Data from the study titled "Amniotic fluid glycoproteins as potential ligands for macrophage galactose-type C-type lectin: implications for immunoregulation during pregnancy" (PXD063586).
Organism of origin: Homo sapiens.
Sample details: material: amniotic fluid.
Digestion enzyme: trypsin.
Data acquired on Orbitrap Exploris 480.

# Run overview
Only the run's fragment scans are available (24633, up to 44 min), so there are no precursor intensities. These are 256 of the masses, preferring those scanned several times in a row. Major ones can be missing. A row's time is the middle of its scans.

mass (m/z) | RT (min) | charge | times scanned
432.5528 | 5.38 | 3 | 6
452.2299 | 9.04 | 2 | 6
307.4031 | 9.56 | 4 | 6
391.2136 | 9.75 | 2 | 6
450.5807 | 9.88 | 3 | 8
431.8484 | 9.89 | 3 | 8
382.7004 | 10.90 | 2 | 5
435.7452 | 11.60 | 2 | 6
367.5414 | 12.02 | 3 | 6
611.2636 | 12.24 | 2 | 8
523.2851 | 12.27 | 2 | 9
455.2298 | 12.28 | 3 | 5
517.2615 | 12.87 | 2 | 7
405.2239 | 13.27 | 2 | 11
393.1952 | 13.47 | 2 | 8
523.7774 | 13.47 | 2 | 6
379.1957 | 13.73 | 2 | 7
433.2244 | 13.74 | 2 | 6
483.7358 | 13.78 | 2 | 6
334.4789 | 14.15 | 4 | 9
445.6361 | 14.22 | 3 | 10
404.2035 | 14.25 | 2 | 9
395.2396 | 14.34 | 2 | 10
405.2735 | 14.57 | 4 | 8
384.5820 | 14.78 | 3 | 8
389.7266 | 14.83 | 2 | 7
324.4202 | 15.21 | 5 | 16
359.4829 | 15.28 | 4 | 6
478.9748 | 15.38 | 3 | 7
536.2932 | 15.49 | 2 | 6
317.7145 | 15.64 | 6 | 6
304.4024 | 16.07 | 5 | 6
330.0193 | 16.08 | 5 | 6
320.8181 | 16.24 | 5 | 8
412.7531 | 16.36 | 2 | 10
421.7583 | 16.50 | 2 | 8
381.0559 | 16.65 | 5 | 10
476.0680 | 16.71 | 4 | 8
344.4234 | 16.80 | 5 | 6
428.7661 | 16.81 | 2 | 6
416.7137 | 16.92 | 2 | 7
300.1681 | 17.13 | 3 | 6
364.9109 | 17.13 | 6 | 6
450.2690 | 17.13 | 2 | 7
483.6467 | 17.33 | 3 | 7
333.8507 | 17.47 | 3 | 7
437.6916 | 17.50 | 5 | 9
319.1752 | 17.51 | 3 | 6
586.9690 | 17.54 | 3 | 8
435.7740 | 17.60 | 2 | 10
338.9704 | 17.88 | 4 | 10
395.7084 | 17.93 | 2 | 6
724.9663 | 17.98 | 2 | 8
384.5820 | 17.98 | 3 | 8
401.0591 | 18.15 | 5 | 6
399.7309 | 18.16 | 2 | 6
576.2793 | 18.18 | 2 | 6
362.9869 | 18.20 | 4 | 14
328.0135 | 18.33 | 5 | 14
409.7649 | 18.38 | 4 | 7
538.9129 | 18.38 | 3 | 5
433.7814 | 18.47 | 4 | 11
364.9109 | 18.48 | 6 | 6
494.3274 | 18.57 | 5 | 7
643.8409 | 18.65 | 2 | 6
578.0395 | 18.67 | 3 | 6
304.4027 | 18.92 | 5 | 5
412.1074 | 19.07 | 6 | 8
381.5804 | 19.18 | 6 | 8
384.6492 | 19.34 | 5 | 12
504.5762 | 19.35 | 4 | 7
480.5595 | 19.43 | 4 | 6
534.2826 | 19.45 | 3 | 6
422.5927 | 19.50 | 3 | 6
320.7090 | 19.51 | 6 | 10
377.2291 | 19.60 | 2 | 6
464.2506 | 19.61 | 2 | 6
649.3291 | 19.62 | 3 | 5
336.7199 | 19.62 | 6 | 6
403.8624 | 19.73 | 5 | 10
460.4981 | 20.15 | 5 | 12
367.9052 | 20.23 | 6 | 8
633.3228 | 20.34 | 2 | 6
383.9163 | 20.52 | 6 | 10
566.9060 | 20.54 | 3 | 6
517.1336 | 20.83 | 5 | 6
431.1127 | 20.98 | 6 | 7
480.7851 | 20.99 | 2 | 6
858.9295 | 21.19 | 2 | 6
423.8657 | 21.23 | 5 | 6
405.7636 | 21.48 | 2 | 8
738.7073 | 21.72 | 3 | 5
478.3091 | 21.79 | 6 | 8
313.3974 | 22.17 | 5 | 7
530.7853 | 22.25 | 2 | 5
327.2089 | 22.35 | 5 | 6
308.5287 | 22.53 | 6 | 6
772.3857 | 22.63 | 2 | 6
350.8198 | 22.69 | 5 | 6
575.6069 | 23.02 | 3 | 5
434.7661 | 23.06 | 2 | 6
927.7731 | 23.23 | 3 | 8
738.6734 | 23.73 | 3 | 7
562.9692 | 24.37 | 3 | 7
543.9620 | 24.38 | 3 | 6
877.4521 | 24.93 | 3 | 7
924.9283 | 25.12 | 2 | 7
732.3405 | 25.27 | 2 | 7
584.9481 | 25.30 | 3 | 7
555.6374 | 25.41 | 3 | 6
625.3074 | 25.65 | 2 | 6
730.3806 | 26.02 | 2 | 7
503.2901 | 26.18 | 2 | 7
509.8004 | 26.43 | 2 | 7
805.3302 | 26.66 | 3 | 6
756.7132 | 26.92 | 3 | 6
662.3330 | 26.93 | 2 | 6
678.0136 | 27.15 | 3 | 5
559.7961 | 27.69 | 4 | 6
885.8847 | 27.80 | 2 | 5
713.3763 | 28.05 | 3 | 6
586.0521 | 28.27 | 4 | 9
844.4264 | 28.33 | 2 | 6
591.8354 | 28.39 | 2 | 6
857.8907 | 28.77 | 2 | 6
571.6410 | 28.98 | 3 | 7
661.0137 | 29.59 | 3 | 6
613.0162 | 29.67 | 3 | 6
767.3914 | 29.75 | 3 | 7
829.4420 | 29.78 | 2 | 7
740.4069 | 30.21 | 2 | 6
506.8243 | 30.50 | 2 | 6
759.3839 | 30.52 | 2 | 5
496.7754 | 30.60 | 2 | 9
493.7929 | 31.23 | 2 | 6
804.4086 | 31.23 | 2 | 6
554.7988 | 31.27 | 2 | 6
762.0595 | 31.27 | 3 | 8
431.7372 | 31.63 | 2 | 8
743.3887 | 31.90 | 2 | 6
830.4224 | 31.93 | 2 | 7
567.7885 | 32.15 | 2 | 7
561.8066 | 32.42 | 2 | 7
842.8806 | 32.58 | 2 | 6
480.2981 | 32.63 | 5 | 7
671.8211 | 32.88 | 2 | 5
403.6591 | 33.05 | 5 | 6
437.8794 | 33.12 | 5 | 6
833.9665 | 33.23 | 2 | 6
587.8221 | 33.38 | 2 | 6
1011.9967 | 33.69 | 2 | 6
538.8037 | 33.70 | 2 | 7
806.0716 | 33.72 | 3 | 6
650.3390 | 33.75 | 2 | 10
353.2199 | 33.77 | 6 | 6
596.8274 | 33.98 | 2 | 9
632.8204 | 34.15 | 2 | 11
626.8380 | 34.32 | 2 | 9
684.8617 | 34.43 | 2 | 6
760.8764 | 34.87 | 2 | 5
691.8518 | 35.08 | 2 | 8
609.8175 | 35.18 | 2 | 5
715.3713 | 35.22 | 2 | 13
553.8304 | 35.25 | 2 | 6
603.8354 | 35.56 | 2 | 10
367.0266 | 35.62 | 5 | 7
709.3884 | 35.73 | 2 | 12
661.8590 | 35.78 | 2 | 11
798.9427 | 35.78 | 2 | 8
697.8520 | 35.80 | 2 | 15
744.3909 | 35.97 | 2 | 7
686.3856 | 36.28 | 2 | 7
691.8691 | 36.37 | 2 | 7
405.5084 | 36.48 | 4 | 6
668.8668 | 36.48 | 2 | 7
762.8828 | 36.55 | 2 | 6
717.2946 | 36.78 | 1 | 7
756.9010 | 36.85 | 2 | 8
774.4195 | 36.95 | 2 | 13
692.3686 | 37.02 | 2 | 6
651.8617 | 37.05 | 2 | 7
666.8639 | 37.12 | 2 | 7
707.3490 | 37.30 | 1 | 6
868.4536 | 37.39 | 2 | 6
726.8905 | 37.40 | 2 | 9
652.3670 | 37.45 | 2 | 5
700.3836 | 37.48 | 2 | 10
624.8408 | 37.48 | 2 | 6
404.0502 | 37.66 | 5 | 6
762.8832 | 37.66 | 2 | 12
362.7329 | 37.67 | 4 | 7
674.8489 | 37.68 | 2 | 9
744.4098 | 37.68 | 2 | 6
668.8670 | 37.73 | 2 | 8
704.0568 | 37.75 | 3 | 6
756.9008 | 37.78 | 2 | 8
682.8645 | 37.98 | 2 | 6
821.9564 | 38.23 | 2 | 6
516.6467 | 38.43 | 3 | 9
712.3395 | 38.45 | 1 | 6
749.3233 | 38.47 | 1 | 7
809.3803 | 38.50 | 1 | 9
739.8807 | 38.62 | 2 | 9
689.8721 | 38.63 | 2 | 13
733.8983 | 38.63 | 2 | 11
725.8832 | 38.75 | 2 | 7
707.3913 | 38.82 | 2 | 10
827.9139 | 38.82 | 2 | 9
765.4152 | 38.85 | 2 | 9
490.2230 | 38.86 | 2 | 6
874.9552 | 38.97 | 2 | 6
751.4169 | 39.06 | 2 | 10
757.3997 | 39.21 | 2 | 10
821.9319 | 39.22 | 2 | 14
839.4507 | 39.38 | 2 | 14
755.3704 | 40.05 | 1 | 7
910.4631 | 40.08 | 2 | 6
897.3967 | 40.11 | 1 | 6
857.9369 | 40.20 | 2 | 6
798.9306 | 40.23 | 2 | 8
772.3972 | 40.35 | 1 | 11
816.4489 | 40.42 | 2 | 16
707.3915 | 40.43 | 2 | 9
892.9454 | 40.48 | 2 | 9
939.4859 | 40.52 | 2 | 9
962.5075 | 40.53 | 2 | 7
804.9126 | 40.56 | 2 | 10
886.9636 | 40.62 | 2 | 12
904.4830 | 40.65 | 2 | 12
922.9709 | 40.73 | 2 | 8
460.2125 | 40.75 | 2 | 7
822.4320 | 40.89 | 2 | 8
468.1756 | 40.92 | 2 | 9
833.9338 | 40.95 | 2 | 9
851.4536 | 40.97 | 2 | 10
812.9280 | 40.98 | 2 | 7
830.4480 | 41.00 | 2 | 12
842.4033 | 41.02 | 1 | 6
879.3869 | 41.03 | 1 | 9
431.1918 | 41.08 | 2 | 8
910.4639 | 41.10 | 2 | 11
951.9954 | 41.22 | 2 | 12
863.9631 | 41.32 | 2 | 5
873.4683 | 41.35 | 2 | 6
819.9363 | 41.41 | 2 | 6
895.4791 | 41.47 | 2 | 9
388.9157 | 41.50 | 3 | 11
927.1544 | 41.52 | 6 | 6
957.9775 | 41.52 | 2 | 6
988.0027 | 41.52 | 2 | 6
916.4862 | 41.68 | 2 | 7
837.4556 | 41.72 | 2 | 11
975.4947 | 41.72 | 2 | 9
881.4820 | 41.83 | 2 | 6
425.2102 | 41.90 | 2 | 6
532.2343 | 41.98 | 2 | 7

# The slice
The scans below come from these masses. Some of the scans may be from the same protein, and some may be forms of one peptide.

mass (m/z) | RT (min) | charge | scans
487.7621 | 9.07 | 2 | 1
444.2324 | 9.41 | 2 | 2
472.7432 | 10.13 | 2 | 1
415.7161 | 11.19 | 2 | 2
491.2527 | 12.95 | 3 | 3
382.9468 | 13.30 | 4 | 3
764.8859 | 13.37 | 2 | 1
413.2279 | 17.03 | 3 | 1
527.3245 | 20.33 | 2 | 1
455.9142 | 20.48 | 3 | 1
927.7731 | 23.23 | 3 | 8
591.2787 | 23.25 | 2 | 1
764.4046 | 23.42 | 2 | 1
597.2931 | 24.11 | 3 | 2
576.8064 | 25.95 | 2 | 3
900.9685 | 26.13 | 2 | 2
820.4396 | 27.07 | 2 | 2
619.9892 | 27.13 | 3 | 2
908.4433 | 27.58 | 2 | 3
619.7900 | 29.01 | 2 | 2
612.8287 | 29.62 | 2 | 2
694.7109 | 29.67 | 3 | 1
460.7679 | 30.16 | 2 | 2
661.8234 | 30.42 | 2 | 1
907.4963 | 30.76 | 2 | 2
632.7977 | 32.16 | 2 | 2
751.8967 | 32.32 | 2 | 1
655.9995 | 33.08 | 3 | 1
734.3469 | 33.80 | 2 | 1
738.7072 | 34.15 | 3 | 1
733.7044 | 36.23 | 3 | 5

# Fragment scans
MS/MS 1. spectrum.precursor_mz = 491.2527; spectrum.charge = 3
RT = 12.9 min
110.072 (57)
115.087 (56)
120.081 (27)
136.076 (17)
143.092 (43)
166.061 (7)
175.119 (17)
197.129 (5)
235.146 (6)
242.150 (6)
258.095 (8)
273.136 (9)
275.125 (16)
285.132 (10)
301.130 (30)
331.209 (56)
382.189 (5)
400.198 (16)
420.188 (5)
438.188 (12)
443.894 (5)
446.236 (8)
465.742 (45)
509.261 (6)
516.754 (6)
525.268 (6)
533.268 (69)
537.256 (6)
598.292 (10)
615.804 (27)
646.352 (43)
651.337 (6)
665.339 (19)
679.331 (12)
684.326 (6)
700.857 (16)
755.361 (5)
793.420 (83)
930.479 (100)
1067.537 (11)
Interpreted peaks: [(175.119, "y1+"), (331.209, "y3+"), (446.236, "y4+"), (533.268, "y5+"), (646.352, "y6+"), (793.420, "y7+"), (930.479, "y8+"), (465.742, "y8++"), (1067.537, "y9+"), (615.804, "y10++"), (665.339, "y11++"), (443.894, "y11+++"), (700.857, "y12++"), (242.150, "b3+"), (679.331, "b6+"), (525.268, "y9-H2O++"), (115.087, "a2+"), (651.337, "a6+"), (273.136, "internal YH-CO"), (275.125, "internal HH"), (301.130, "internal YH"), (400.198, "internal VYH"), (438.188, "internal YHH"), (537.256, "internal VYHH"), (110.072, "immonium H"), (120.081, "immonium F"), (136.076, "immonium Y")]
Best match: AAVYHHFISDGVR
Match confidence: 99%
Protein: Complement C3 (C3, P01024)

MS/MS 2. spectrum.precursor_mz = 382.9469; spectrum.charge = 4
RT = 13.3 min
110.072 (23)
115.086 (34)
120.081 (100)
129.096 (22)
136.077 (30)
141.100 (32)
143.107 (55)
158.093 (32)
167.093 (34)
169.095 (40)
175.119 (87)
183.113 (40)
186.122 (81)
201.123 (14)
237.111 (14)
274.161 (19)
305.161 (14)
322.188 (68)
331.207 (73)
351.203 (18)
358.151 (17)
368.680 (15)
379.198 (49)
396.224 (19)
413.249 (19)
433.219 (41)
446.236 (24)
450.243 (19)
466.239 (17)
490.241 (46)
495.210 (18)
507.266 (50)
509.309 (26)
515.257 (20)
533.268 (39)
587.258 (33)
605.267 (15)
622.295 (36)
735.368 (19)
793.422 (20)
Interpreted peaks: [(175.119, "y1+"), (331.207, "y3+"), (446.236, "y4+"), (533.268, "y5+"), (793.422, "y7+"), (368.680, "b6++"), (158.093, "y1-NH3+"), (515.257, "y5-H2O+"), (110.072, "immonium H"), (120.081, "immonium F"), (136.077, "immonium Y")]
Best match: [+57.0215]-AAVYHHFISDGVR
Match confidence: 20%
Lower-ranked matches: AAVYHH[+57.0215]FISDGVR (10%); AAVYH[+57.0215]HFISDGVR (10%)
The site of the modification is ambiguous.
Protein: Complement C3 (C3, P01024), if the peptide is right

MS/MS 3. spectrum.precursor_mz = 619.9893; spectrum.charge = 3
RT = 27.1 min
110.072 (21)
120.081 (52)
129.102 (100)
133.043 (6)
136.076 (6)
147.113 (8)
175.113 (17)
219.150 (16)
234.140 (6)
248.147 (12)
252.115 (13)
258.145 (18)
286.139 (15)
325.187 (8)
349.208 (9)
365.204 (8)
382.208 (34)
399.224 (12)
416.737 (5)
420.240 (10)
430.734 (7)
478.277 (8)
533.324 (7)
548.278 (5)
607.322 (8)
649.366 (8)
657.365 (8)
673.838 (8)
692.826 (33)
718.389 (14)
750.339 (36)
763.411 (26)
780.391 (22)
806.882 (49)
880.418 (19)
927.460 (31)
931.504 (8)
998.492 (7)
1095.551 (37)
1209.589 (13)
Interpreted peaks: [(147.113, "y1+"), (349.208, "y3+"), (420.240, "y4+"), (533.324, "y5+"), (780.391, "y7+"), (927.460, "y8+"), (998.492, "y9+"), (1095.551, "y10+"), (548.278, "y10++"), (1209.589, "y11+"), (673.838, "y12++"), (286.139, "b2+"), (399.224, "b3+"), (649.366, "b5+"), (325.187, "b5++"), (763.411, "b6+"), (382.208, "b6++"), (430.734, "b7++"), (931.504, "b8+"), (129.102, "a1+"), (258.145, "a2+"), (478.277, "internal LLHN"), (110.072, "immonium H"), (120.081, "immonium F"), (133.043, "immonium C(cam)")]
Best match: [+57.0215]-VELLHNPAFC[+57.0215]SLATTK
Match confidence: 45%
Lower-ranked matches: VE[+57.0215]LLHNPAFC[+57.0215]SLATTK (25%)
The site of the modification is ambiguous.
Protein: Complement C3 (C3, P01024), if the peptide is right

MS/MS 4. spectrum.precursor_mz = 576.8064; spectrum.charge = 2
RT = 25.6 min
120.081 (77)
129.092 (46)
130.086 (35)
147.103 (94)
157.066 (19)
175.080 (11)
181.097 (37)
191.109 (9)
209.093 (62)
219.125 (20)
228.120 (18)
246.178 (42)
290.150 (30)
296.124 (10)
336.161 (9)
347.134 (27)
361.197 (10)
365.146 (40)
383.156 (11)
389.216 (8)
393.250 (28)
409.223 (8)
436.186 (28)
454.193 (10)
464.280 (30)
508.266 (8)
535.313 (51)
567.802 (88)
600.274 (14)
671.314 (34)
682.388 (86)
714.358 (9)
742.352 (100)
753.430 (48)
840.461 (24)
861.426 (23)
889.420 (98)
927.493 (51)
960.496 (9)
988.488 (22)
Interpreted peaks: [(246.178, "y2+"), (393.250, "y3+"), (682.388, "y6+"), (753.430, "y7+"), (840.461, "y8+"), (927.493, "y9+"), (130.086, "y1-NH3+"), (209.093, "b2-NH3+"), (296.124, "b3-NH3+"), (383.156, "b4-NH3+"), (454.193, "b5-NH3+"), (600.274, "b6-H2O+"), (671.314, "b7-H2O+"), (742.352, "b8-H2O+"), (889.420, "b9-H2O+"), (988.488, "b10-H2O+"), (567.802, "prec-H2O++"), (290.150, "internal AFA"), (389.216, "internal AAFV"), (120.081, "immonium F")]
Best match: QPSSAFAAFVK
Match confidence: 99%
Protein: Complement C3 (C3, P01024)

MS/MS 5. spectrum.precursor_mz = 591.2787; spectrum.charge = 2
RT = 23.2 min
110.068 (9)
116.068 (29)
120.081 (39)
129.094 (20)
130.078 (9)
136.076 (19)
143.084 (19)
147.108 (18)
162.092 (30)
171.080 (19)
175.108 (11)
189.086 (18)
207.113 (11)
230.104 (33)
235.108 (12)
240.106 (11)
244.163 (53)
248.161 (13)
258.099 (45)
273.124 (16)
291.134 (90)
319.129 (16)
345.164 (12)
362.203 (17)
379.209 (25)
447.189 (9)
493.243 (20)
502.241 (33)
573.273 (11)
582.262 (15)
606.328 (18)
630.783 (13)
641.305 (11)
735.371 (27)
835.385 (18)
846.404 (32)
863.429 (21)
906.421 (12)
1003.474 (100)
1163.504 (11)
Interpreted peaks: [(248.161, "y2+"), (362.203, "y3+"), (493.243, "y4+"), (606.328, "y5+"), (735.371, "y6+"), (863.429, "y7+"), (319.129, "b2+"), (447.189, "b3+"), (846.404, "y7-NH3+"), (291.134, "a2+"), (136.076, "immonium Y")]
Best match: [+26.0157]-EYQELMNTK
Match confidence: 90%
Protein: Keratin, type II cytoskeletal 5 (KRT5, P13647) (or a close relative), a common contaminant

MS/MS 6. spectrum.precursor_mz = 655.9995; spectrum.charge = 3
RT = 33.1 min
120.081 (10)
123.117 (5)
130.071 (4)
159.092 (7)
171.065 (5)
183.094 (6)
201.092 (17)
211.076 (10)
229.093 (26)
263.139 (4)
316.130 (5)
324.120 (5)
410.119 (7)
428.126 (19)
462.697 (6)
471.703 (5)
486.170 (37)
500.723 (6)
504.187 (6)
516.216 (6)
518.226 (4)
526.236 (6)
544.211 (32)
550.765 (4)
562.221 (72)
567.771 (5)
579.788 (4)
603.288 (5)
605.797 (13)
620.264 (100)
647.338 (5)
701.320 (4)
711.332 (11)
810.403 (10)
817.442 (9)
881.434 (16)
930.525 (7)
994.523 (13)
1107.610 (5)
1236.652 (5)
Interpreted peaks: [(711.332, "y6+"), (810.403, "y7+"), (881.434, "y8+"), (994.523, "y9+"), (1107.610, "y10+"), (1236.652, "y11+"), (647.338, "y6-CH4SO+"), (817.442, "y8-CH4SO+"), (930.525, "y9-CH4SO+"), (159.092, "immonium W")]
Best match: [+26.0157]-DSITTWEILAVSM[+15.9949]SDKK
Match confidence: 35%
Protein: Complement C3 (C3, P01024), if the peptide is right

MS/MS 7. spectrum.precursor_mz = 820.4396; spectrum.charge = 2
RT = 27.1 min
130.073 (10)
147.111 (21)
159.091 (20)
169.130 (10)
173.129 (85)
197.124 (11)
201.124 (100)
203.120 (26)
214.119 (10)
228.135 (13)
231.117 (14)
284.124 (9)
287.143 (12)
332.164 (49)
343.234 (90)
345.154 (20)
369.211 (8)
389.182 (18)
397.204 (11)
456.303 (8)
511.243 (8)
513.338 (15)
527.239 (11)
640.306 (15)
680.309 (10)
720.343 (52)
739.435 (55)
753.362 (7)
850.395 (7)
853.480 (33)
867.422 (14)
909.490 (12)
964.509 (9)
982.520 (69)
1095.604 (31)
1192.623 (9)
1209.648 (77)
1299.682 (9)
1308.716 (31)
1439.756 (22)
Interpreted peaks: [(147.111, "y1+"), (343.234, "y3+"), (513.338, "y5+"), (739.435, "y7+"), (853.480, "y8+"), (982.520, "y9+"), (1095.604, "y10+"), (1209.648, "y11+"), (1308.716, "y12+"), (1439.756, "y13+"), (201.124, "b2+"), (332.164, "b3+"), (964.509, "y9-H2O+"), (1192.623, "y11-NH3+"), (173.129, "a2+"), (203.120, "internal VM-CO"), (214.119, "internal VN"), (228.135, "internal NI"), (231.117, "internal VM"), (284.124, "internal PEG")]
Best match: TVMVNIENPEGIPVK
Match confidence: 99%
Protein: Complement C3 (C3, P01024)

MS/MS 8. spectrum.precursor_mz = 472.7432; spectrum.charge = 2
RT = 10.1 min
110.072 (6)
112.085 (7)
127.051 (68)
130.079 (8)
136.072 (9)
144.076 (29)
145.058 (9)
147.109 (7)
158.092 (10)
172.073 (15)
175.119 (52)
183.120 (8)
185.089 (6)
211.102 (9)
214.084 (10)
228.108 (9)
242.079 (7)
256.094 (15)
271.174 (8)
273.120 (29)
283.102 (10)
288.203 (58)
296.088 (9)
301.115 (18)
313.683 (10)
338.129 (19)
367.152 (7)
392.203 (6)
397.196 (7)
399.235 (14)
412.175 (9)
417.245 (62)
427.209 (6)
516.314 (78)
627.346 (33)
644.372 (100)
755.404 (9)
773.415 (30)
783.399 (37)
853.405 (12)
Interpreted peaks: [(175.119, "y1+"), (288.203, "y2+"), (417.245, "y3+"), (516.314, "y4+"), (644.372, "y5+"), (773.415, "y6+"), (172.073, "b1+"), (301.115, "b2+"), (158.092, "y1-NH3+"), (271.174, "y2-NH3+"), (399.235, "y3-H2O+"), (627.346, "y5-NH3+"), (313.683, "y5-H2O++"), (755.404, "y6-H2O+"), (283.102, "b2-H2O+"), (144.076, "a1+"), (273.120, "a2+")]
Best match: [+57.0215]-NEQVEIR
Match confidence: 90%
Protein: Complement C3 (C3, P01024)

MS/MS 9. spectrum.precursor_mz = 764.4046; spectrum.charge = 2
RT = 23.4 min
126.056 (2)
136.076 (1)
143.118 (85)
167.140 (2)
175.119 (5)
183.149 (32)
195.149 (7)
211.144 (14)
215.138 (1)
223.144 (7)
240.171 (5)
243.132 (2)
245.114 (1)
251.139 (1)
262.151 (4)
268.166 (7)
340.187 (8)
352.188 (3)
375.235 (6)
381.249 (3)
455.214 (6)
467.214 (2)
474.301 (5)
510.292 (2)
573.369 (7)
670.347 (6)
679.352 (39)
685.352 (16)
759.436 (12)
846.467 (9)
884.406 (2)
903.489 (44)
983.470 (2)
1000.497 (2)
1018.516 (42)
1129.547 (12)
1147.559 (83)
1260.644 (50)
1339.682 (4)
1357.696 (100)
Interpreted peaks: [(175.119, "y1+"), (262.151, "y2+"), (375.235, "y3+"), (474.301, "y4+"), (573.369, "y5+"), (759.436, "y7+"), (846.467, "y8+"), (903.489, "y9+"), (1018.516, "y10+"), (1147.559, "y11+"), (1260.644, "y12+"), (1357.696, "y13+"), (679.352, "y13++"), (268.166, "b2+"), (381.249, "b3+"), (510.292, "b4+"), (1000.497, "y10-H2O+"), (1129.547, "y11-H2O+"), (1339.682, "y13-H2O+"), (670.347, "y13-H2O++"), (143.118, "a1+"), (240.171, "a2+"), (183.149, "internal PI-CO"), (211.144, "internal PI"), (215.138, "internal IE-CO"), (243.132, "internal IE"), (340.187, "internal PIE"), (455.214, "internal PIED")]
Best match: [+57.0215]-IPIEDGSGEVVLSR
Match confidence: 80%
Protein: Complement C3 (C3, P01024), if the peptide is right

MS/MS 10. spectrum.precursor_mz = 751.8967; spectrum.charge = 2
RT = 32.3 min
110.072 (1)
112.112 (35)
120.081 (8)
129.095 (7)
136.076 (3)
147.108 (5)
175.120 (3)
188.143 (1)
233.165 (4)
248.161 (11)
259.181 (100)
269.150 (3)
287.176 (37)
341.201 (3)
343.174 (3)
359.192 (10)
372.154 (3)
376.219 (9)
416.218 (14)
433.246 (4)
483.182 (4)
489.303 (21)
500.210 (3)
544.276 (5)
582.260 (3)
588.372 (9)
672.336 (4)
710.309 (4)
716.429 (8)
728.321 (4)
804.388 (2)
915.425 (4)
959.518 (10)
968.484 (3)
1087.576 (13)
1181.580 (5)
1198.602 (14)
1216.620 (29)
Interpreted peaks: [(248.161, "y2+"), (959.518, "y8+"), (1087.576, "y9+"), (1216.620, "y10+"), (287.176, "b2+"), (416.218, "b3+"), (544.276, "b4+"), (672.336, "b5+"), (359.192, "y3-H2O+"), (1198.602, "y10-H2O+"), (259.181, "a2+"), (500.210, "internal EQQN"), (120.081, "immonium F")]
Best match: [+26.0157]-FLEQQNQVLETK
Match confidence: 35%
Protein: Keratin, type II cytoskeletal 73 (KRT73, Q86Y46) (or a close relative), a common contaminant, if the peptide is right

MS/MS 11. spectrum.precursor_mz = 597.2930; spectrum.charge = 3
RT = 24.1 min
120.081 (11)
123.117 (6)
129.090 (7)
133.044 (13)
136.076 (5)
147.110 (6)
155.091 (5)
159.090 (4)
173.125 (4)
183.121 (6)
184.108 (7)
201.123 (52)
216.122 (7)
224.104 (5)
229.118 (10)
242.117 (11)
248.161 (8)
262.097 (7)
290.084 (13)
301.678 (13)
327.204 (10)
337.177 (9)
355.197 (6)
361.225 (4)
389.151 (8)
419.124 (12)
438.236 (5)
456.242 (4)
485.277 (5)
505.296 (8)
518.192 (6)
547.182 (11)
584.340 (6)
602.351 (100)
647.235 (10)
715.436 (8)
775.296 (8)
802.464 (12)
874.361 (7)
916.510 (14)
Interpreted peaks: [(248.161, "y2+"), (505.296, "y5+"), (602.351, "y6+"), (301.678, "y6++"), (715.436, "y7+"), (802.464, "y8+"), (916.510, "y9+"), (229.118, "b2+"), (389.151, "b3+"), (518.192, "b4+"), (647.235, "b5+"), (775.296, "b6+"), (874.361, "b7+"), (584.340, "y6-H2O+"), (201.123, "a2+"), (355.197, "internal SLPG"), (419.124, "internal C[+57.0215]EE"), (456.242, "internal PGSIT"), (547.182, "internal C[+57.0215]EEQ"), (133.044, "immonium C(cam)")]
Best match: DIC[+57.0215]EEQVNSLPGSITK
Match confidence: 99%
Protein: Complement C3 (C3, P01024)

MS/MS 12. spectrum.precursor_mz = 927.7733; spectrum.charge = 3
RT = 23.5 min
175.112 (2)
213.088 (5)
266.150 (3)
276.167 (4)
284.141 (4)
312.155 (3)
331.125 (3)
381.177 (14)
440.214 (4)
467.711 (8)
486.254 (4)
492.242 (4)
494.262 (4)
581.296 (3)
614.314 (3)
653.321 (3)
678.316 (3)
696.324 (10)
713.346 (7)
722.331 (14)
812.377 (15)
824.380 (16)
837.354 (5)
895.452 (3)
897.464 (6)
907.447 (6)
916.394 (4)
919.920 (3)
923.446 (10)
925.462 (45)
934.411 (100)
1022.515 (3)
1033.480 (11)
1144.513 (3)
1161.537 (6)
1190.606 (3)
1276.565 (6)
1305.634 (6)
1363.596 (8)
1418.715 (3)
Interpreted peaks: [(276.167, "y2+"), (492.242, "y4+"), (722.331, "y6+"), (837.354, "y7+"), (934.411, "y8+"), (467.711, "y8++"), (1033.480, "y9+"), (1161.537, "y10+"), (1276.565, "y11+"), (1363.596, "y12+"), (213.088, "b2+"), (312.155, "b3+"), (440.214, "b4+"), (812.377, "b7+"), (925.462, "b8+"), (1022.515, "b9+"), (1190.606, "b11+"), (1305.634, "b12+"), (653.321, "b12++"), (1418.715, "b13+"), (916.394, "y8-H2O+"), (1144.513, "y10-NH3+"), (919.920, "y17-H2O++"), (907.447, "b8-H2O+"), (897.464, "a8+"), (266.150, "internal PPA"), (331.125, "internal SDQ"), (381.177, "internal PPAD"), (486.254, "internal KEDI"), (494.262, "internal PPADL"), (581.296, "internal PPADLS")]
Best match: [+26.0157]-EGVQKEDIPPADLSDQVPDTESETR
Match confidence: 85%
Protein: Complement C3 (C3, P01024)

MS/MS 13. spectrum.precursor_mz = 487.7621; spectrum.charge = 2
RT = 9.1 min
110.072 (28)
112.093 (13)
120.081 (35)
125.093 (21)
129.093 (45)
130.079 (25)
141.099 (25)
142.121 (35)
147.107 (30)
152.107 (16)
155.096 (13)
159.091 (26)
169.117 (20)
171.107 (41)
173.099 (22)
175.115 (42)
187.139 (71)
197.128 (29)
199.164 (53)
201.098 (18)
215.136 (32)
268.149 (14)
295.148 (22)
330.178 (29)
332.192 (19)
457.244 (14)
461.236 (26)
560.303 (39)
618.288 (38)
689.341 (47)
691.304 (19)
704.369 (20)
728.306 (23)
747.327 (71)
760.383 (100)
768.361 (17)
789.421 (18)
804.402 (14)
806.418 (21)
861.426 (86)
Interpreted peaks: [(332.192, "y3+"), (461.236, "y4+"), (560.303, "y5+"), (689.341, "y6+"), (760.383, "y7+"), (861.426, "y8+"), (215.136, "b2+"), (197.128, "b2-H2O+")]
Best match: LTAEVENAK
Match confidence: 95%
Protein: Keratin, type II cuticular Hb3 (KRT83, P78385) (or a close relative), a common contaminant

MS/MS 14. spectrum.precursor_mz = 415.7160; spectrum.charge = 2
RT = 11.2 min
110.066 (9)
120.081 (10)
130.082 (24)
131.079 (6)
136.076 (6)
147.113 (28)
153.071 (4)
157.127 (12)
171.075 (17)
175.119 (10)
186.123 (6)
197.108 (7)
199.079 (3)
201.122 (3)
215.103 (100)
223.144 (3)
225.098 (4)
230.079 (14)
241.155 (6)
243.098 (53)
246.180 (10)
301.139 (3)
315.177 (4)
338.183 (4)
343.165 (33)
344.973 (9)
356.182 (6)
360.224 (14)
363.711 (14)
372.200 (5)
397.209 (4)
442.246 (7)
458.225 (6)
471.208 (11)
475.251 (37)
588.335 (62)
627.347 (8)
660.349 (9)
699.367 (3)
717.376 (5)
Interpreted peaks: [(147.113, "y1+"), (246.180, "y2+"), (360.224, "y3+"), (475.251, "y4+"), (588.335, "y5+"), (717.376, "y6+"), (243.098, "b2+"), (356.182, "b3+"), (471.208, "b4+"), (458.225, "y4-NH3+"), (699.367, "y6-H2O+"), (215.103, "a2+"), (230.079, "internal DN")]
Best match: [+42.0106]-AEIDNVK
Match confidence: 85%
Protein: Keratin, type II cytoskeletal 5 (KRT5, P13647) (or a close relative), a common contaminant

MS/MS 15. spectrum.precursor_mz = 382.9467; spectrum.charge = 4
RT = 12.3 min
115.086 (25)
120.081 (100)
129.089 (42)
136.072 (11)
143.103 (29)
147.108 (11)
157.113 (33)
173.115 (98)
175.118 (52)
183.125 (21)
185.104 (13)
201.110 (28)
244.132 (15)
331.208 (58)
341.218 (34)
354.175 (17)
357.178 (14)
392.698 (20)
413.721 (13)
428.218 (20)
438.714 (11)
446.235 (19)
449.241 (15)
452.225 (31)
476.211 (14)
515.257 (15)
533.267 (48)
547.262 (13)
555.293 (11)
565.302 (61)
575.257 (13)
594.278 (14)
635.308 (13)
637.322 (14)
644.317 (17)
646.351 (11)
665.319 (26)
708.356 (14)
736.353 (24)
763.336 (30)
Interpreted peaks: [(175.118, "y1+"), (331.208, "y3+"), (446.235, "y4+"), (533.267, "y5+"), (646.351, "y6+"), (644.317, "y10++"), (736.353, "b6+"), (452.225, "b12+++"), (515.257, "y5-H2O+"), (635.308, "y10-H2O++"), (115.086, "a2+"), (708.356, "a6+"), (594.278, "internal VYH[+57.0215]H"), (120.081, "immonium F")]
Best match: AAVYH[+57.0215]HFISDGVR
Match confidence: 25%
Lower-ranked matches: AAVYHH[+57.0215]FISDGVR (25%); [+57.0215]-AAVYHHFISDGVR (20%)
The site of the modification is ambiguous.
Protein: Complement C3 (C3, P01024), if the peptide is right

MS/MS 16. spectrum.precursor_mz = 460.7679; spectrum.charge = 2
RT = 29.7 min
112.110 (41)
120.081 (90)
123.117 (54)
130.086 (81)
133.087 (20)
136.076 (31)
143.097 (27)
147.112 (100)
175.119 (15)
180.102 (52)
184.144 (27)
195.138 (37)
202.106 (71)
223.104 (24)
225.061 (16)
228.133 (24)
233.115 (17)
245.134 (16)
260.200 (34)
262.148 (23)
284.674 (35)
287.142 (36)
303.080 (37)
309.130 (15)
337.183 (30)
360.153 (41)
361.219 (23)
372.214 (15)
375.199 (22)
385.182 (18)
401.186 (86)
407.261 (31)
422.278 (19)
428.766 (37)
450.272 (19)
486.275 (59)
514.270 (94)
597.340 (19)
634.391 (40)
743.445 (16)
Interpreted peaks: [(147.112, "y1+"), (260.200, "y2+"), (407.261, "y3+"), (634.391, "y5+"), (287.142, "b2+"), (401.186, "b3+"), (514.270, "b4+"), (130.086, "y1-NH3+"), (450.272, "b4-CH4SO+"), (597.340, "b5-CH4SO+"), (112.110, "a1+"), (486.275, "a4+"), (428.766, "prec-CH4SO++"), (228.133, "internal NI"), (120.081, "immonium F")]
Best match: [+26.0157]-LM[+15.9949]NIFLK
Match confidence: 90%
Protein: Complement C3 (C3, P01024)

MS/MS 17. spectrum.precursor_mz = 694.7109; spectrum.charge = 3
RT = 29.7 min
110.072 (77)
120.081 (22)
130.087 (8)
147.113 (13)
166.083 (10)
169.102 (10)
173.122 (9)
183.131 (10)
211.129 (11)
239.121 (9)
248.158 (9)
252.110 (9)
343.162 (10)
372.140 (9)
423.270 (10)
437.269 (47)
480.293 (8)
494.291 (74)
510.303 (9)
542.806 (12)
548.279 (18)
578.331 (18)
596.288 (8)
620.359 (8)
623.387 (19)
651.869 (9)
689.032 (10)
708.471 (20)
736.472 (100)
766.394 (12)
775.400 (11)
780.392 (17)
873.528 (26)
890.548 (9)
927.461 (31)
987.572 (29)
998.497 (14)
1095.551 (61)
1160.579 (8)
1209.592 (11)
Interpreted peaks: [(147.113, "y1+"), (248.158, "y2+"), (620.359, "y6+"), (780.392, "y7+"), (927.461, "y8+"), (998.497, "y9+"), (1095.551, "y10+"), (548.279, "y10++"), (1209.592, "y11+"), (510.303, "b4+"), (623.387, "b5+"), (736.472, "b6+"), (873.528, "b7+"), (437.269, "b7++"), (987.572, "b8+"), (494.291, "b8++"), (578.331, "b10++"), (651.869, "b11++"), (775.400, "b13++"), (130.087, "y1-NH3+"), (766.394, "b13-H2O++"), (708.471, "a6+"), (689.032, "prec-NH3+++"), (252.110, "internal HN"), (110.072, "immonium H"), (120.081, "immonium F")]
Best match: [+26.0157]-VRVELLHNPAFC[+57.0215]SLATTK
Match confidence: 65%
Protein: Complement C3 (C3, P01024), if the peptide is right

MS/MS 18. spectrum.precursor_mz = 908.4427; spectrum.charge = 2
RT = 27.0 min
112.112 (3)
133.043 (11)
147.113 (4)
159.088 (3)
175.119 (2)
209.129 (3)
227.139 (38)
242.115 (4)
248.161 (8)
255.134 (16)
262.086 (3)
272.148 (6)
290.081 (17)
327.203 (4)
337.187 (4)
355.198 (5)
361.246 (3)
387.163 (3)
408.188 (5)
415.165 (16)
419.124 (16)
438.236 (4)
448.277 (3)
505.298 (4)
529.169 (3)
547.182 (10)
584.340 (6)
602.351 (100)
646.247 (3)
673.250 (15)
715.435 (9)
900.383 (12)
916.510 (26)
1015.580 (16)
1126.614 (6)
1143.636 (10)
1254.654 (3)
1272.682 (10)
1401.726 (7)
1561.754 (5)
Relative to scan 11, the neutral mass is about 26.01 Da heavier. Recurring here: scan 11's y2+, y5+, y6+, y7+ and y9+. Shifted by that mass: that scan's b2+ to 255.134, b3+ to 415.165, b5+ to 673.250, b7+ to 900.383.
Interpreted peaks: [(147.113, "y1+"), (248.161, "y2+"), (361.246, "y3+"), (448.277, "y4+"), (505.298, "y5+"), (602.351, "y6+"), (715.435, "y7+"), (916.510, "y9+"), (1015.580, "y10+"), (1143.636, "y11+"), (1272.682, "y12+"), (1401.726, "y13+"), (1561.754, "y14+"), (255.134, "b2+"), (415.165, "b3+"), (673.250, "b5+"), (900.383, "b7+"), (584.340, "y6-H2O+"), (1126.614, "y11-NH3+"), (227.139, "a2+"), (242.115, "internal PGS"), (262.086, "internal C[+57.0215]E-CO"), (290.081, "internal C[+57.0215]E"), (355.198, "internal SLPG"), (419.124, "internal C[+57.0215]EE"), (547.182, "internal C[+57.0215]EEQ"), (133.043, "immonium C(cam)")]
Best match: [+26.0157]-DIC[+57.0215]EEQVNSLPGSITK
Match confidence: 85%
Protein: Complement C3 (C3, P01024)

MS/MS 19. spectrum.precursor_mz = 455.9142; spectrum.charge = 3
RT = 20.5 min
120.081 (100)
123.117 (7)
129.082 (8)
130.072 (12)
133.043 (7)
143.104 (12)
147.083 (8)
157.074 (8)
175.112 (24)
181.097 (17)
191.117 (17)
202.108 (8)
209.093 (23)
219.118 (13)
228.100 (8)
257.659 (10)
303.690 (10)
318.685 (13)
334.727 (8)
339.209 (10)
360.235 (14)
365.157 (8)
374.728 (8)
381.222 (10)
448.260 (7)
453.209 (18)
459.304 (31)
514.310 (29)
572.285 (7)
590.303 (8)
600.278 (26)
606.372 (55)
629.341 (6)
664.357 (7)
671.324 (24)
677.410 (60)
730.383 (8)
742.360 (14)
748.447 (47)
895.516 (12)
Against scan 4, the neutral mass is about 213.12 Da heavier. Moved by the same mass: scan 4's y2+ to 459.304 (y3+ here), y3+ to 606.372 (y4+ here), y6+ to 895.516 (y7+ here).
Interpreted peaks: [(360.235, "y2+"), (459.304, "y3+"), (606.372, "y4+"), (303.690, "y4++"), (677.410, "y5+"), (339.209, "y5++"), (748.447, "y6+"), (374.728, "y6++"), (895.516, "y7+"), (448.260, "y7++"), (209.093, "b2-NH3+"), (453.209, "b5-H2O+"), (600.278, "b6-H2O+"), (120.081, "immonium F")]
Best match: QPSSAFAAFVK[+57.0215]R
Match confidence: 75%
Protein: Complement C3 (C3, P01024), if the peptide is right

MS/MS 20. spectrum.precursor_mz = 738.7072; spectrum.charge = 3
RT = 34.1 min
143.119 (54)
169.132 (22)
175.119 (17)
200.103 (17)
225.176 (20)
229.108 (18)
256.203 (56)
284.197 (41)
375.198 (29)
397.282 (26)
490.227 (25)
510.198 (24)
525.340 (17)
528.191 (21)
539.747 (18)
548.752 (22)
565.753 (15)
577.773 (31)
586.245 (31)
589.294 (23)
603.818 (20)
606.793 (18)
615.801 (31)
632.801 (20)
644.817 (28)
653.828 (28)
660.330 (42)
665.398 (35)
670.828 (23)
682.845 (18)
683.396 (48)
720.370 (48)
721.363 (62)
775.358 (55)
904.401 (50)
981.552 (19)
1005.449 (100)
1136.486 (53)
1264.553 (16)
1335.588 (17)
Interpreted peaks: [(175.119, "y1+"), (375.198, "y3+"), (490.227, "y4+"), (589.294, "y5+"), (660.330, "y6+"), (775.358, "y7+"), (904.401, "y8+"), (1005.449, "y9+"), (1136.486, "y10+"), (1264.553, "y11+"), (1335.588, "y12+"), (284.197, "b2+"), (397.282, "b3+"), (525.340, "b4+"), (665.398, "b6-H2O+"), (143.119, "a1+"), (256.203, "a2+"), (200.103, "internal AQ")]
Best match: [+57.0215]-ILLQGTPVAQMTEDAVDAER
Match confidence: 70%
Protein: Complement C3 (C3, P01024), if the peptide is right

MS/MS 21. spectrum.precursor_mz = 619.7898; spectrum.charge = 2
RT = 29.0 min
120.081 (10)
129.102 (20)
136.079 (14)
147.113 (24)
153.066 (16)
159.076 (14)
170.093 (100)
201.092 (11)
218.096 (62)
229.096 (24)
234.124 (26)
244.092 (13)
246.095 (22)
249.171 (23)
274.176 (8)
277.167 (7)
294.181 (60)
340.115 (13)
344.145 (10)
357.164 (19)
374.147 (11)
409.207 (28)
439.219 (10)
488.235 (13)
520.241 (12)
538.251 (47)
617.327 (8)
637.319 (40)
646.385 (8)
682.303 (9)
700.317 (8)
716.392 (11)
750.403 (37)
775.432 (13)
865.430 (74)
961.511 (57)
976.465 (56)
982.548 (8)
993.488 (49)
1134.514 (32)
Interpreted peaks: [(147.113, "y1+"), (294.181, "y2+"), (409.207, "y3+"), (538.251, "y4+"), (637.319, "y5+"), (750.403, "y6+"), (865.430, "y7+"), (993.488, "y8+"), (374.147, "b3+"), (129.102, "y1-H2O+"), (520.241, "y4-H2O+"), (976.465, "y8-NH3+"), (218.096, "a2+"), (244.092, "internal QD"), (344.145, "internal VED"), (120.081, "immonium F")]
Best match: NMQDLVEDFK
Match confidence: 99%
Protein: Keratin, type II cytoskeletal 5 (KRT5, P13647) (or a close relative), a common contaminant

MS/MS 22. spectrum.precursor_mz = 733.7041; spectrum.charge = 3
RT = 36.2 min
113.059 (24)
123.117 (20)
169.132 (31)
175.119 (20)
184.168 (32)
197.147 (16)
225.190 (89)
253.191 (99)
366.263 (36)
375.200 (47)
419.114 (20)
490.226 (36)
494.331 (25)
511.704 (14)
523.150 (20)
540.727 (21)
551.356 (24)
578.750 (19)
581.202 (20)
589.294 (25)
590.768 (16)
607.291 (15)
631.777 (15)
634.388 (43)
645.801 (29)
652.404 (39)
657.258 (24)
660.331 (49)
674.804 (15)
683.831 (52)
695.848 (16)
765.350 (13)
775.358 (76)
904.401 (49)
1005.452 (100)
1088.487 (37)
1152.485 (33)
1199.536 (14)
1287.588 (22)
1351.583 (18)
Interpreted peaks: [(175.119, "y1+"), (375.200, "y3+"), (490.226, "y4+"), (589.294, "y5+"), (660.331, "y6+"), (775.358, "y7+"), (904.401, "y8+"), (1005.452, "y9+"), (1152.485, "y10+"), (1351.583, "y12+"), (253.191, "b2+"), (494.331, "b4+"), (551.356, "b5+"), (652.404, "b6+"), (1088.487, "y10-CH4SO+"), (631.777, "y11-H2O++"), (1287.588, "y12-CH4SO+"), (765.350, "y14-H2O++"), (634.388, "b6-H2O+")]
Best match: [+26.0157]-ILLQGTPVAQM[+15.9949]TEDAVDAER
Match confidence: 85%
Protein: Complement C3 (C3, P01024)

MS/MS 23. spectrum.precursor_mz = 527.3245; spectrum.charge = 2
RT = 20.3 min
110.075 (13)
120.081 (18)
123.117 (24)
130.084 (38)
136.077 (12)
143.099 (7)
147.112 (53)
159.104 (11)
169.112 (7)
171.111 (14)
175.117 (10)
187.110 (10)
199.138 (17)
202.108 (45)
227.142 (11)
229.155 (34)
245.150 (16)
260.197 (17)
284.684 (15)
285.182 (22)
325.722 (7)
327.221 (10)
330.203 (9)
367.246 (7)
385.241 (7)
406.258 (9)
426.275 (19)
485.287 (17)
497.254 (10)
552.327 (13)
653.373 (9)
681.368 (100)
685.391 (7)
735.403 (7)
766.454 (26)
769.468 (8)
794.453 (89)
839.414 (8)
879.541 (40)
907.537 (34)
Interpreted peaks: nothing assigned
Best match: unassigned

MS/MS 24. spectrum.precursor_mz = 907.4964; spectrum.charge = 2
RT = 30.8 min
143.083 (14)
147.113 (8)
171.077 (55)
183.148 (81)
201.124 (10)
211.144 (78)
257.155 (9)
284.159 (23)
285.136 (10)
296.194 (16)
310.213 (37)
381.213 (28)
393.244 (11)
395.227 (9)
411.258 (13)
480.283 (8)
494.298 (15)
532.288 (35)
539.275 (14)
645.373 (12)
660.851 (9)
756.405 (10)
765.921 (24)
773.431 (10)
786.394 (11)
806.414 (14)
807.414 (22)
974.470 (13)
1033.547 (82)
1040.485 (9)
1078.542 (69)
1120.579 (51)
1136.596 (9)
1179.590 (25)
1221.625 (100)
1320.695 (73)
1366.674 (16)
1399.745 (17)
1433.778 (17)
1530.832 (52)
Interpreted peaks: [(147.113, "y1+"), (395.227, "y3+"), (532.288, "y4+"), (645.373, "y5+"), (773.431, "y6+"), (1033.547, "y8+"), (1120.579, "y9+"), (1221.625, "y10+"), (1320.695, "y11+"), (660.851, "y11++"), (1433.778, "y12+"), (1530.832, "y13+"), (765.921, "y13++"), (171.077, "b2+"), (284.159, "b3+"), (381.213, "b4+"), (494.298, "b5+"), (756.405, "y6-NH3+"), (143.083, "a2+"), (183.148, "internal IP-CO"), (201.124, "internal VT"), (211.144, "internal IP"), (285.136, "internal HF"), (310.213, "internal PIV"), (411.258, "internal PIVT"), (786.394, "internal PYQIHF")]
Best match: [+26.0157]-SGIPIVTSPYQIHFTK
Match confidence: 80%
Protein: Complement C3 (C3, P01024), if the peptide is right

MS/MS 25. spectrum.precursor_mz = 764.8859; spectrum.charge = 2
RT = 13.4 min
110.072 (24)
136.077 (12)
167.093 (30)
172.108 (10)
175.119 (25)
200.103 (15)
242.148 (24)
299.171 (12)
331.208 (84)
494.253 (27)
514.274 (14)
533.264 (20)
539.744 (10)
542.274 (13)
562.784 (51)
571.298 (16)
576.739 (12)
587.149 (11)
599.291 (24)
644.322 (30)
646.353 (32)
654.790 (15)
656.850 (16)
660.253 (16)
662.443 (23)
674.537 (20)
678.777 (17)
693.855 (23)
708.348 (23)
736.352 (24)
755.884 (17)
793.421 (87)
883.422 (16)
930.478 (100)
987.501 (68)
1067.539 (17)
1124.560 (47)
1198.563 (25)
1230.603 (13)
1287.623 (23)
Interpreted peaks: nothing assigned
Best match: no confident match

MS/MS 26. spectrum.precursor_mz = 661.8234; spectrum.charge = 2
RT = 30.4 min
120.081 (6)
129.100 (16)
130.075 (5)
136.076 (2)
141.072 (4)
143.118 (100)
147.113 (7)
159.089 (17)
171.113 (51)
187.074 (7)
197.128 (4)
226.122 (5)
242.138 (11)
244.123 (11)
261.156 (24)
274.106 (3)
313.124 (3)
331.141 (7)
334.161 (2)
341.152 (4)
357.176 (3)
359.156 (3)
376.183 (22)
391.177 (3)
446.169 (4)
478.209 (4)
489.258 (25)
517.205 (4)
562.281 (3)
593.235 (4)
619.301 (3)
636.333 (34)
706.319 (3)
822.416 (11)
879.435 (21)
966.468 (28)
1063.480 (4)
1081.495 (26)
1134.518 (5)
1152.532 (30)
Interpreted peaks: [(147.113, "y1+"), (261.156, "y2+"), (376.183, "y3+"), (636.333, "y5+"), (822.416, "y6+"), (879.435, "y7+"), (966.468, "y8+"), (1081.495, "y9+"), (1152.532, "y10+"), (171.113, "b2+"), (357.176, "b4+"), (359.156, "y3-NH3+"), (1063.480, "y9-H2O+"), (1134.518, "y10-H2O+"), (143.118, "a2+"), (331.141, "internal SGW"), (391.177, "internal GWF"), (446.169, "internal DSGW"), (478.209, "internal SGWF"), (120.081, "immonium F")]
Best match: GLADSGWFLDNK
Match confidence: 99%
Protein: Palmitoleoyl-protein carboxylesterase NOTUM (NOTUM, Q6P988)

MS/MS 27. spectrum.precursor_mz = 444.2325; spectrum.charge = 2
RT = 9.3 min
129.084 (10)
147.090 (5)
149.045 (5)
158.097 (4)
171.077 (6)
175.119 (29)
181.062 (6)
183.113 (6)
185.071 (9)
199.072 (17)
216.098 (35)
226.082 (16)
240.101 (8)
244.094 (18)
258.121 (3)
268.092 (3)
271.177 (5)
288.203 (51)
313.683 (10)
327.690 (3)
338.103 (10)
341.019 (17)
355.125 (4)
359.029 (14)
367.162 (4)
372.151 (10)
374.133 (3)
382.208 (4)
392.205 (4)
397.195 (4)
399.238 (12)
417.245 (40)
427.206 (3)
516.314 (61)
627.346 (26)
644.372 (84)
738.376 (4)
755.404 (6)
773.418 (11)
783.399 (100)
Against scan 8, this peptide measures about 57.02 Da lighter. The peaks in common include that scan's y1+, y2+, y3+, y4+, y5+ and y6+. Shifted by that mass: that scan's b2+ to 244.094.
Interpreted peaks: [(175.119, "y1+"), (288.203, "y2+"), (417.245, "y3+"), (516.314, "y4+"), (644.372, "y5+"), (773.418, "y6+"), (244.094, "b2+"), (372.151, "b3+"), (271.177, "y2-NH3+"), (399.238, "y3-H2O+"), (627.346, "y5-NH3+"), (313.683, "y5-H2O++"), (755.404, "y6-H2O+"), (226.082, "b2-H2O+"), (355.125, "b3-NH3+"), (216.098, "a2+")]
Best match: NEQVEIR
Match confidence: 99%
Protein: Complement C3 (C3, P01024)

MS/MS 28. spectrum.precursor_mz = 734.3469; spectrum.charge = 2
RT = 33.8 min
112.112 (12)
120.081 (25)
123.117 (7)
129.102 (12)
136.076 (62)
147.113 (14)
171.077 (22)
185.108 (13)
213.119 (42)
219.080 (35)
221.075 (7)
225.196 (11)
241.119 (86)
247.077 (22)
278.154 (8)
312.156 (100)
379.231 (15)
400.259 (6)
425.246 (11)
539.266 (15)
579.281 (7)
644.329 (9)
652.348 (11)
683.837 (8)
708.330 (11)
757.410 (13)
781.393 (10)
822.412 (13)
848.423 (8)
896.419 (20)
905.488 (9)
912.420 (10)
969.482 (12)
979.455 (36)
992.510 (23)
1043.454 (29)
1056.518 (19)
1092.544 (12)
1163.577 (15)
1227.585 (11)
Interpreted peaks: [(147.113, "y1+"), (278.154, "y2+"), (539.266, "y4+"), (652.348, "y5+"), (781.393, "y6+"), (896.419, "y7+"), (1227.585, "y10+"), (241.119, "b2+"), (312.156, "b3+"), (129.102, "y1-H2O+"), (979.455, "y8-CH4SO+"), (1092.544, "y9-CH4SO+"), (1163.577, "y10-CH4SO+"), (120.081, "immonium F")]
Best match: [+26.0157]-VDALM[+15.9949]DEINFMK
Match confidence: 85%
Protein: Keratin, type II cytoskeletal 5 (KRT5, P13647) (or a close relative), a common contaminant

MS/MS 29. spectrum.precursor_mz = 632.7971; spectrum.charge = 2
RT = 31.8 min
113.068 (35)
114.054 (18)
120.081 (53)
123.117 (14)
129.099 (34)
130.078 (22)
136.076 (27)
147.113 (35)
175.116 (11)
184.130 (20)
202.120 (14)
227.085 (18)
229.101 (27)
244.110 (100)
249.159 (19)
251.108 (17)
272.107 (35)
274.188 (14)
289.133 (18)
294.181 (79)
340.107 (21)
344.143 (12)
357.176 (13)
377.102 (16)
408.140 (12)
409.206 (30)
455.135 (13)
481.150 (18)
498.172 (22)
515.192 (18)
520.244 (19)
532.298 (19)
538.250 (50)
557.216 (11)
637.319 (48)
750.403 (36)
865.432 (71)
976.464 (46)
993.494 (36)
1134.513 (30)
Relative to scan 21, this peptide measures about 26.01 Da heavier. Shared peaks include that scan's y1+, y2+, y3+, y4+, y5+, y6+, y7+ and y8+.
Interpreted peaks: [(147.113, "y1+"), (294.181, "y2+"), (409.206, "y3+"), (538.250, "y4+"), (637.319, "y5+"), (750.403, "y6+"), (865.432, "y7+"), (993.494, "y8+"), (272.107, "b2+"), (515.192, "b4+"), (520.244, "y4-H2O+"), (976.464, "y8-NH3+"), (244.110, "a2+"), (344.143, "internal VED"), (357.176, "internal QDL"), (120.081, "immonium F")]
Best match: [+26.0157]-NMQDLVEDFK
Match confidence: 85%
Protein: Keratin, type II cytoskeletal 5 (KRT5, P13647) (or a close relative), a common contaminant

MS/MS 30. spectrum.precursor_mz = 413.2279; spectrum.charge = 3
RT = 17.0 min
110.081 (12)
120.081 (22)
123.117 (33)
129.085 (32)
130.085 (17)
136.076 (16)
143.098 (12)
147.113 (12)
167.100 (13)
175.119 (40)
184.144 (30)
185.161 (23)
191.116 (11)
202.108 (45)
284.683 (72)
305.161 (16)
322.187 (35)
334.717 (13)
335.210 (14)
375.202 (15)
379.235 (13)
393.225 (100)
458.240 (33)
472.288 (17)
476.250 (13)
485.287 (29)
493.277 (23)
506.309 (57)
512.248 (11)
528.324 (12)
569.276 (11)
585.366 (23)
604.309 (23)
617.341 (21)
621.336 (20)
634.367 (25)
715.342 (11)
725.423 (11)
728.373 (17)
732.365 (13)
Interpreted peaks: [(175.119, "y1+"), (322.187, "y2+"), (393.225, "y3+"), (506.309, "y4+"), (634.367, "y5+"), (375.202, "b3+"), (476.250, "b4+"), (604.309, "b5+"), (732.365, "b6+"), (305.161, "y2-NH3+"), (617.341, "y5-NH3+"), (458.240, "b4-H2O+"), (715.342, "b6-NH3+"), (184.144, "a2+"), (120.081, "immonium F"), (136.076, "immonium Y")]
Best match: [+26.0157]-KGYTQQLAFR
Match confidence: 85%
Protein: Complement C3 (C3, P01024)

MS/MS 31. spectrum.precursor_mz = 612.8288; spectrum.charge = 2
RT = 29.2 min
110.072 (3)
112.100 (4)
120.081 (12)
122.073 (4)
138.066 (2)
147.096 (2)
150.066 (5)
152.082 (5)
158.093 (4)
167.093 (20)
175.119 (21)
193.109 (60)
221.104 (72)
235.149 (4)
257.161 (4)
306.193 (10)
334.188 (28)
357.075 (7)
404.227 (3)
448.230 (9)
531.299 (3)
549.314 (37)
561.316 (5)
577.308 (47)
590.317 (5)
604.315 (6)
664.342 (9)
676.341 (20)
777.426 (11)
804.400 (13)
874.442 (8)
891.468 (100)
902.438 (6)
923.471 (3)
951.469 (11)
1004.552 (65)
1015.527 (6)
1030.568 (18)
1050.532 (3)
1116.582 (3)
Interpreted peaks: [(175.119, "y1+"), (549.314, "y4+"), (664.342, "y5+"), (777.426, "y6+"), (448.230, "b3+"), (561.316, "b4+"), (676.341, "b5+"), (1050.532, "b8+"), (158.093, "y1-NH3+"), (604.315, "prec-NH3++"), (120.081, "immonium F")]
Best match: [+57.0215]-RFSLDFNLR
Match confidence: 55%
Protein: Transcriptional repressor protein YY1 (YY1, P25490) (or a close relative), if the peptide is right

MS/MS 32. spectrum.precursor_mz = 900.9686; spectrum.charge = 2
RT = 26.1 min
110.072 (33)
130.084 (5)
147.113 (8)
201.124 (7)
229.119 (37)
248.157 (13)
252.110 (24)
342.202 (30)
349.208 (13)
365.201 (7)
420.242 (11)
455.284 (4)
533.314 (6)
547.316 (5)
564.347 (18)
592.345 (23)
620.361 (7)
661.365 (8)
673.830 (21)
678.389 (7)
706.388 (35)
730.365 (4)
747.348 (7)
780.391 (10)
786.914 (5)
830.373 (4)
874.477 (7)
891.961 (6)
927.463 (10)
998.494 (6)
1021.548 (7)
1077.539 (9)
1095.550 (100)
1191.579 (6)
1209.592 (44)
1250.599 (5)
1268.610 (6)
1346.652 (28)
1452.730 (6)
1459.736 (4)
Interpreted peaks: [(147.113, "y1+"), (349.208, "y3+"), (420.242, "y4+"), (620.361, "y6+"), (780.391, "y7+"), (927.463, "y8+"), (998.494, "y9+"), (1095.550, "y10+"), (1209.592, "y11+"), (1346.652, "y12+"), (673.830, "y12++"), (1459.736, "y13+"), (730.365, "y13++"), (786.914, "y14++"), (229.119, "b2+"), (342.202, "b3+"), (455.284, "b4+"), (592.345, "b5+"), (706.388, "b6+"), (874.477, "b8+"), (1021.548, "b9+"), (1268.610, "b11+"), (1452.730, "b13+"), (1077.539, "y10-H2O+"), (1191.579, "y11-H2O+"), (1250.599, "b11-H2O+"), (201.124, "a2+"), (564.347, "a5+"), (678.389, "a6+"), (891.961, "prec-H2O++"), (252.110, "internal HN"), (110.072, "immonium H")]
Best match: VELLHNPAFC[+57.0215]SLATTK
Match confidence: 99%
Protein: Complement C3 (C3, P01024)

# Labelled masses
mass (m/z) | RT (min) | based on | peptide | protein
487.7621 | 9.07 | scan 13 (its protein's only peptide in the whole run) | LTAEVENAK | KRT83 (or a close relative), a contaminant (rests on one peptide)
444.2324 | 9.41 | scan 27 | NEQVEIR | C3
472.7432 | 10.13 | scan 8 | [+57.0215]-NEQVEIR | C3
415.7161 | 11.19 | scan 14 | [+42.0106]-AEIDNVK | KRT5 (or a close relative), a contaminant
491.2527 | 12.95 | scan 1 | AAVYHHFISDGVR | C3
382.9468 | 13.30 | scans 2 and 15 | AAVYH[+57.0215]HFISDGVR (only a guess) | C3, if the peptide is right
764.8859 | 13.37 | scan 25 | unknown | -
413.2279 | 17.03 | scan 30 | [+26.0157]-KGYTQQLAFR | C3
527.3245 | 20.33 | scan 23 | unknown | -
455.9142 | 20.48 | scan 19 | QPSSAFAAFVK[+57.0215]R (uncertain) | C3, if the peptide is right
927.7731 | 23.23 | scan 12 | [+26.0157]-EGVQKEDIPPADLSDQVPDTESETR | C3
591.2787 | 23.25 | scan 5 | [+26.0157]-EYQELMNTK | KRT5 (or a close relative), a contaminant
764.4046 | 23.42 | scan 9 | [+57.0215]-IPIEDGSGEVVLSR (uncertain) | C3, if the peptide is right
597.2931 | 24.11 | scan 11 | DIC[+57.0215]EEQVNSLPGSITK | C3
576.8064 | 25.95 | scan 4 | QPSSAFAAFVK | C3
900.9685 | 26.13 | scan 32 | VELLHNPAFC[+57.0215]SLATTK | C3
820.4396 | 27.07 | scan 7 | TVMVNIENPEGIPVK | C3
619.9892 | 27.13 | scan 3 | [+57.0215]-VELLHNPAFC[+57.0215]SLATTK (only a guess) | C3, if the peptide is right
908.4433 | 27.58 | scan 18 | [+26.0157]-DIC[+57.0215]EEQVNSLPGSITK | C3
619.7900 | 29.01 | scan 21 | NMQDLVEDFK | KRT5 (or a close relative), a contaminant
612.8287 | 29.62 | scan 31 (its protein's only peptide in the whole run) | [+57.0215]-RFSLDFNLR (uncertain) | YY1 (or a close relative), if the peptide is right (rests on one peptide)
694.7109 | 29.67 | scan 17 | [+26.0157]-VRVELLHNPAFC[+57.0215]SLATTK (uncertain) | C3, if the peptide is right
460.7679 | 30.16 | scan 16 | [+26.0157]-LM[+15.9949]NIFLK | C3
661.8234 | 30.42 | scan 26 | GLADSGWFLDNK | NOTUM
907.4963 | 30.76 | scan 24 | [+26.0157]-SGIPIVTSPYQIHFTK (uncertain) | C3, if the peptide is right
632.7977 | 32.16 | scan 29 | [+26.0157]-NMQDLVEDFK | KRT5 (or a close relative), a contaminant
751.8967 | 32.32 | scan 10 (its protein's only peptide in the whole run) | [+26.0157]-FLEQQNQVLETK (only a guess) | KRT73 (or a close relative), a contaminant, if the peptide is right (rests on one peptide)
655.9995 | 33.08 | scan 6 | [+26.0157]-DSITTWEILAVSM[+15.9949]SDKK (only a guess) | C3, if the peptide is right
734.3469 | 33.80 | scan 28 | [+26.0157]-VDALM[+15.9949]DEINFMK | KRT5 (or a close relative), a contaminant
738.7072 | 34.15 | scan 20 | [+57.0215]-ILLQGTPVAQMTEDAVDAER (uncertain) | C3, if the peptide is right
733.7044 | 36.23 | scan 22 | [+26.0157]-ILLQGTPVAQM[+15.9949]TEDAVDAER | C3

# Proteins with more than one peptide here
- Scans 1, 4, 7, 8, 11, 12, 16, 18, 22, 27, 30 and 32: 10 peptides of Complement C3 (C3, P01024). These scans cover residues 162-176, 790-796, 842-848, 864-879, 914-926, 955-999, 1051-1071 and 1156-1171 of its 1663 residues. Scans 2, 3, 6, 9, 15, 17, 19, 20 and 24 may belong here too.
- Scans 5, 14, 21, 28 and 29: 4 peptides of Keratin, type II cytoskeletal 5 (KRT5, P13647), a common contaminant. These scans cover residues 246-255, 293-304, 398-404 and 452-460 of its 590 residues.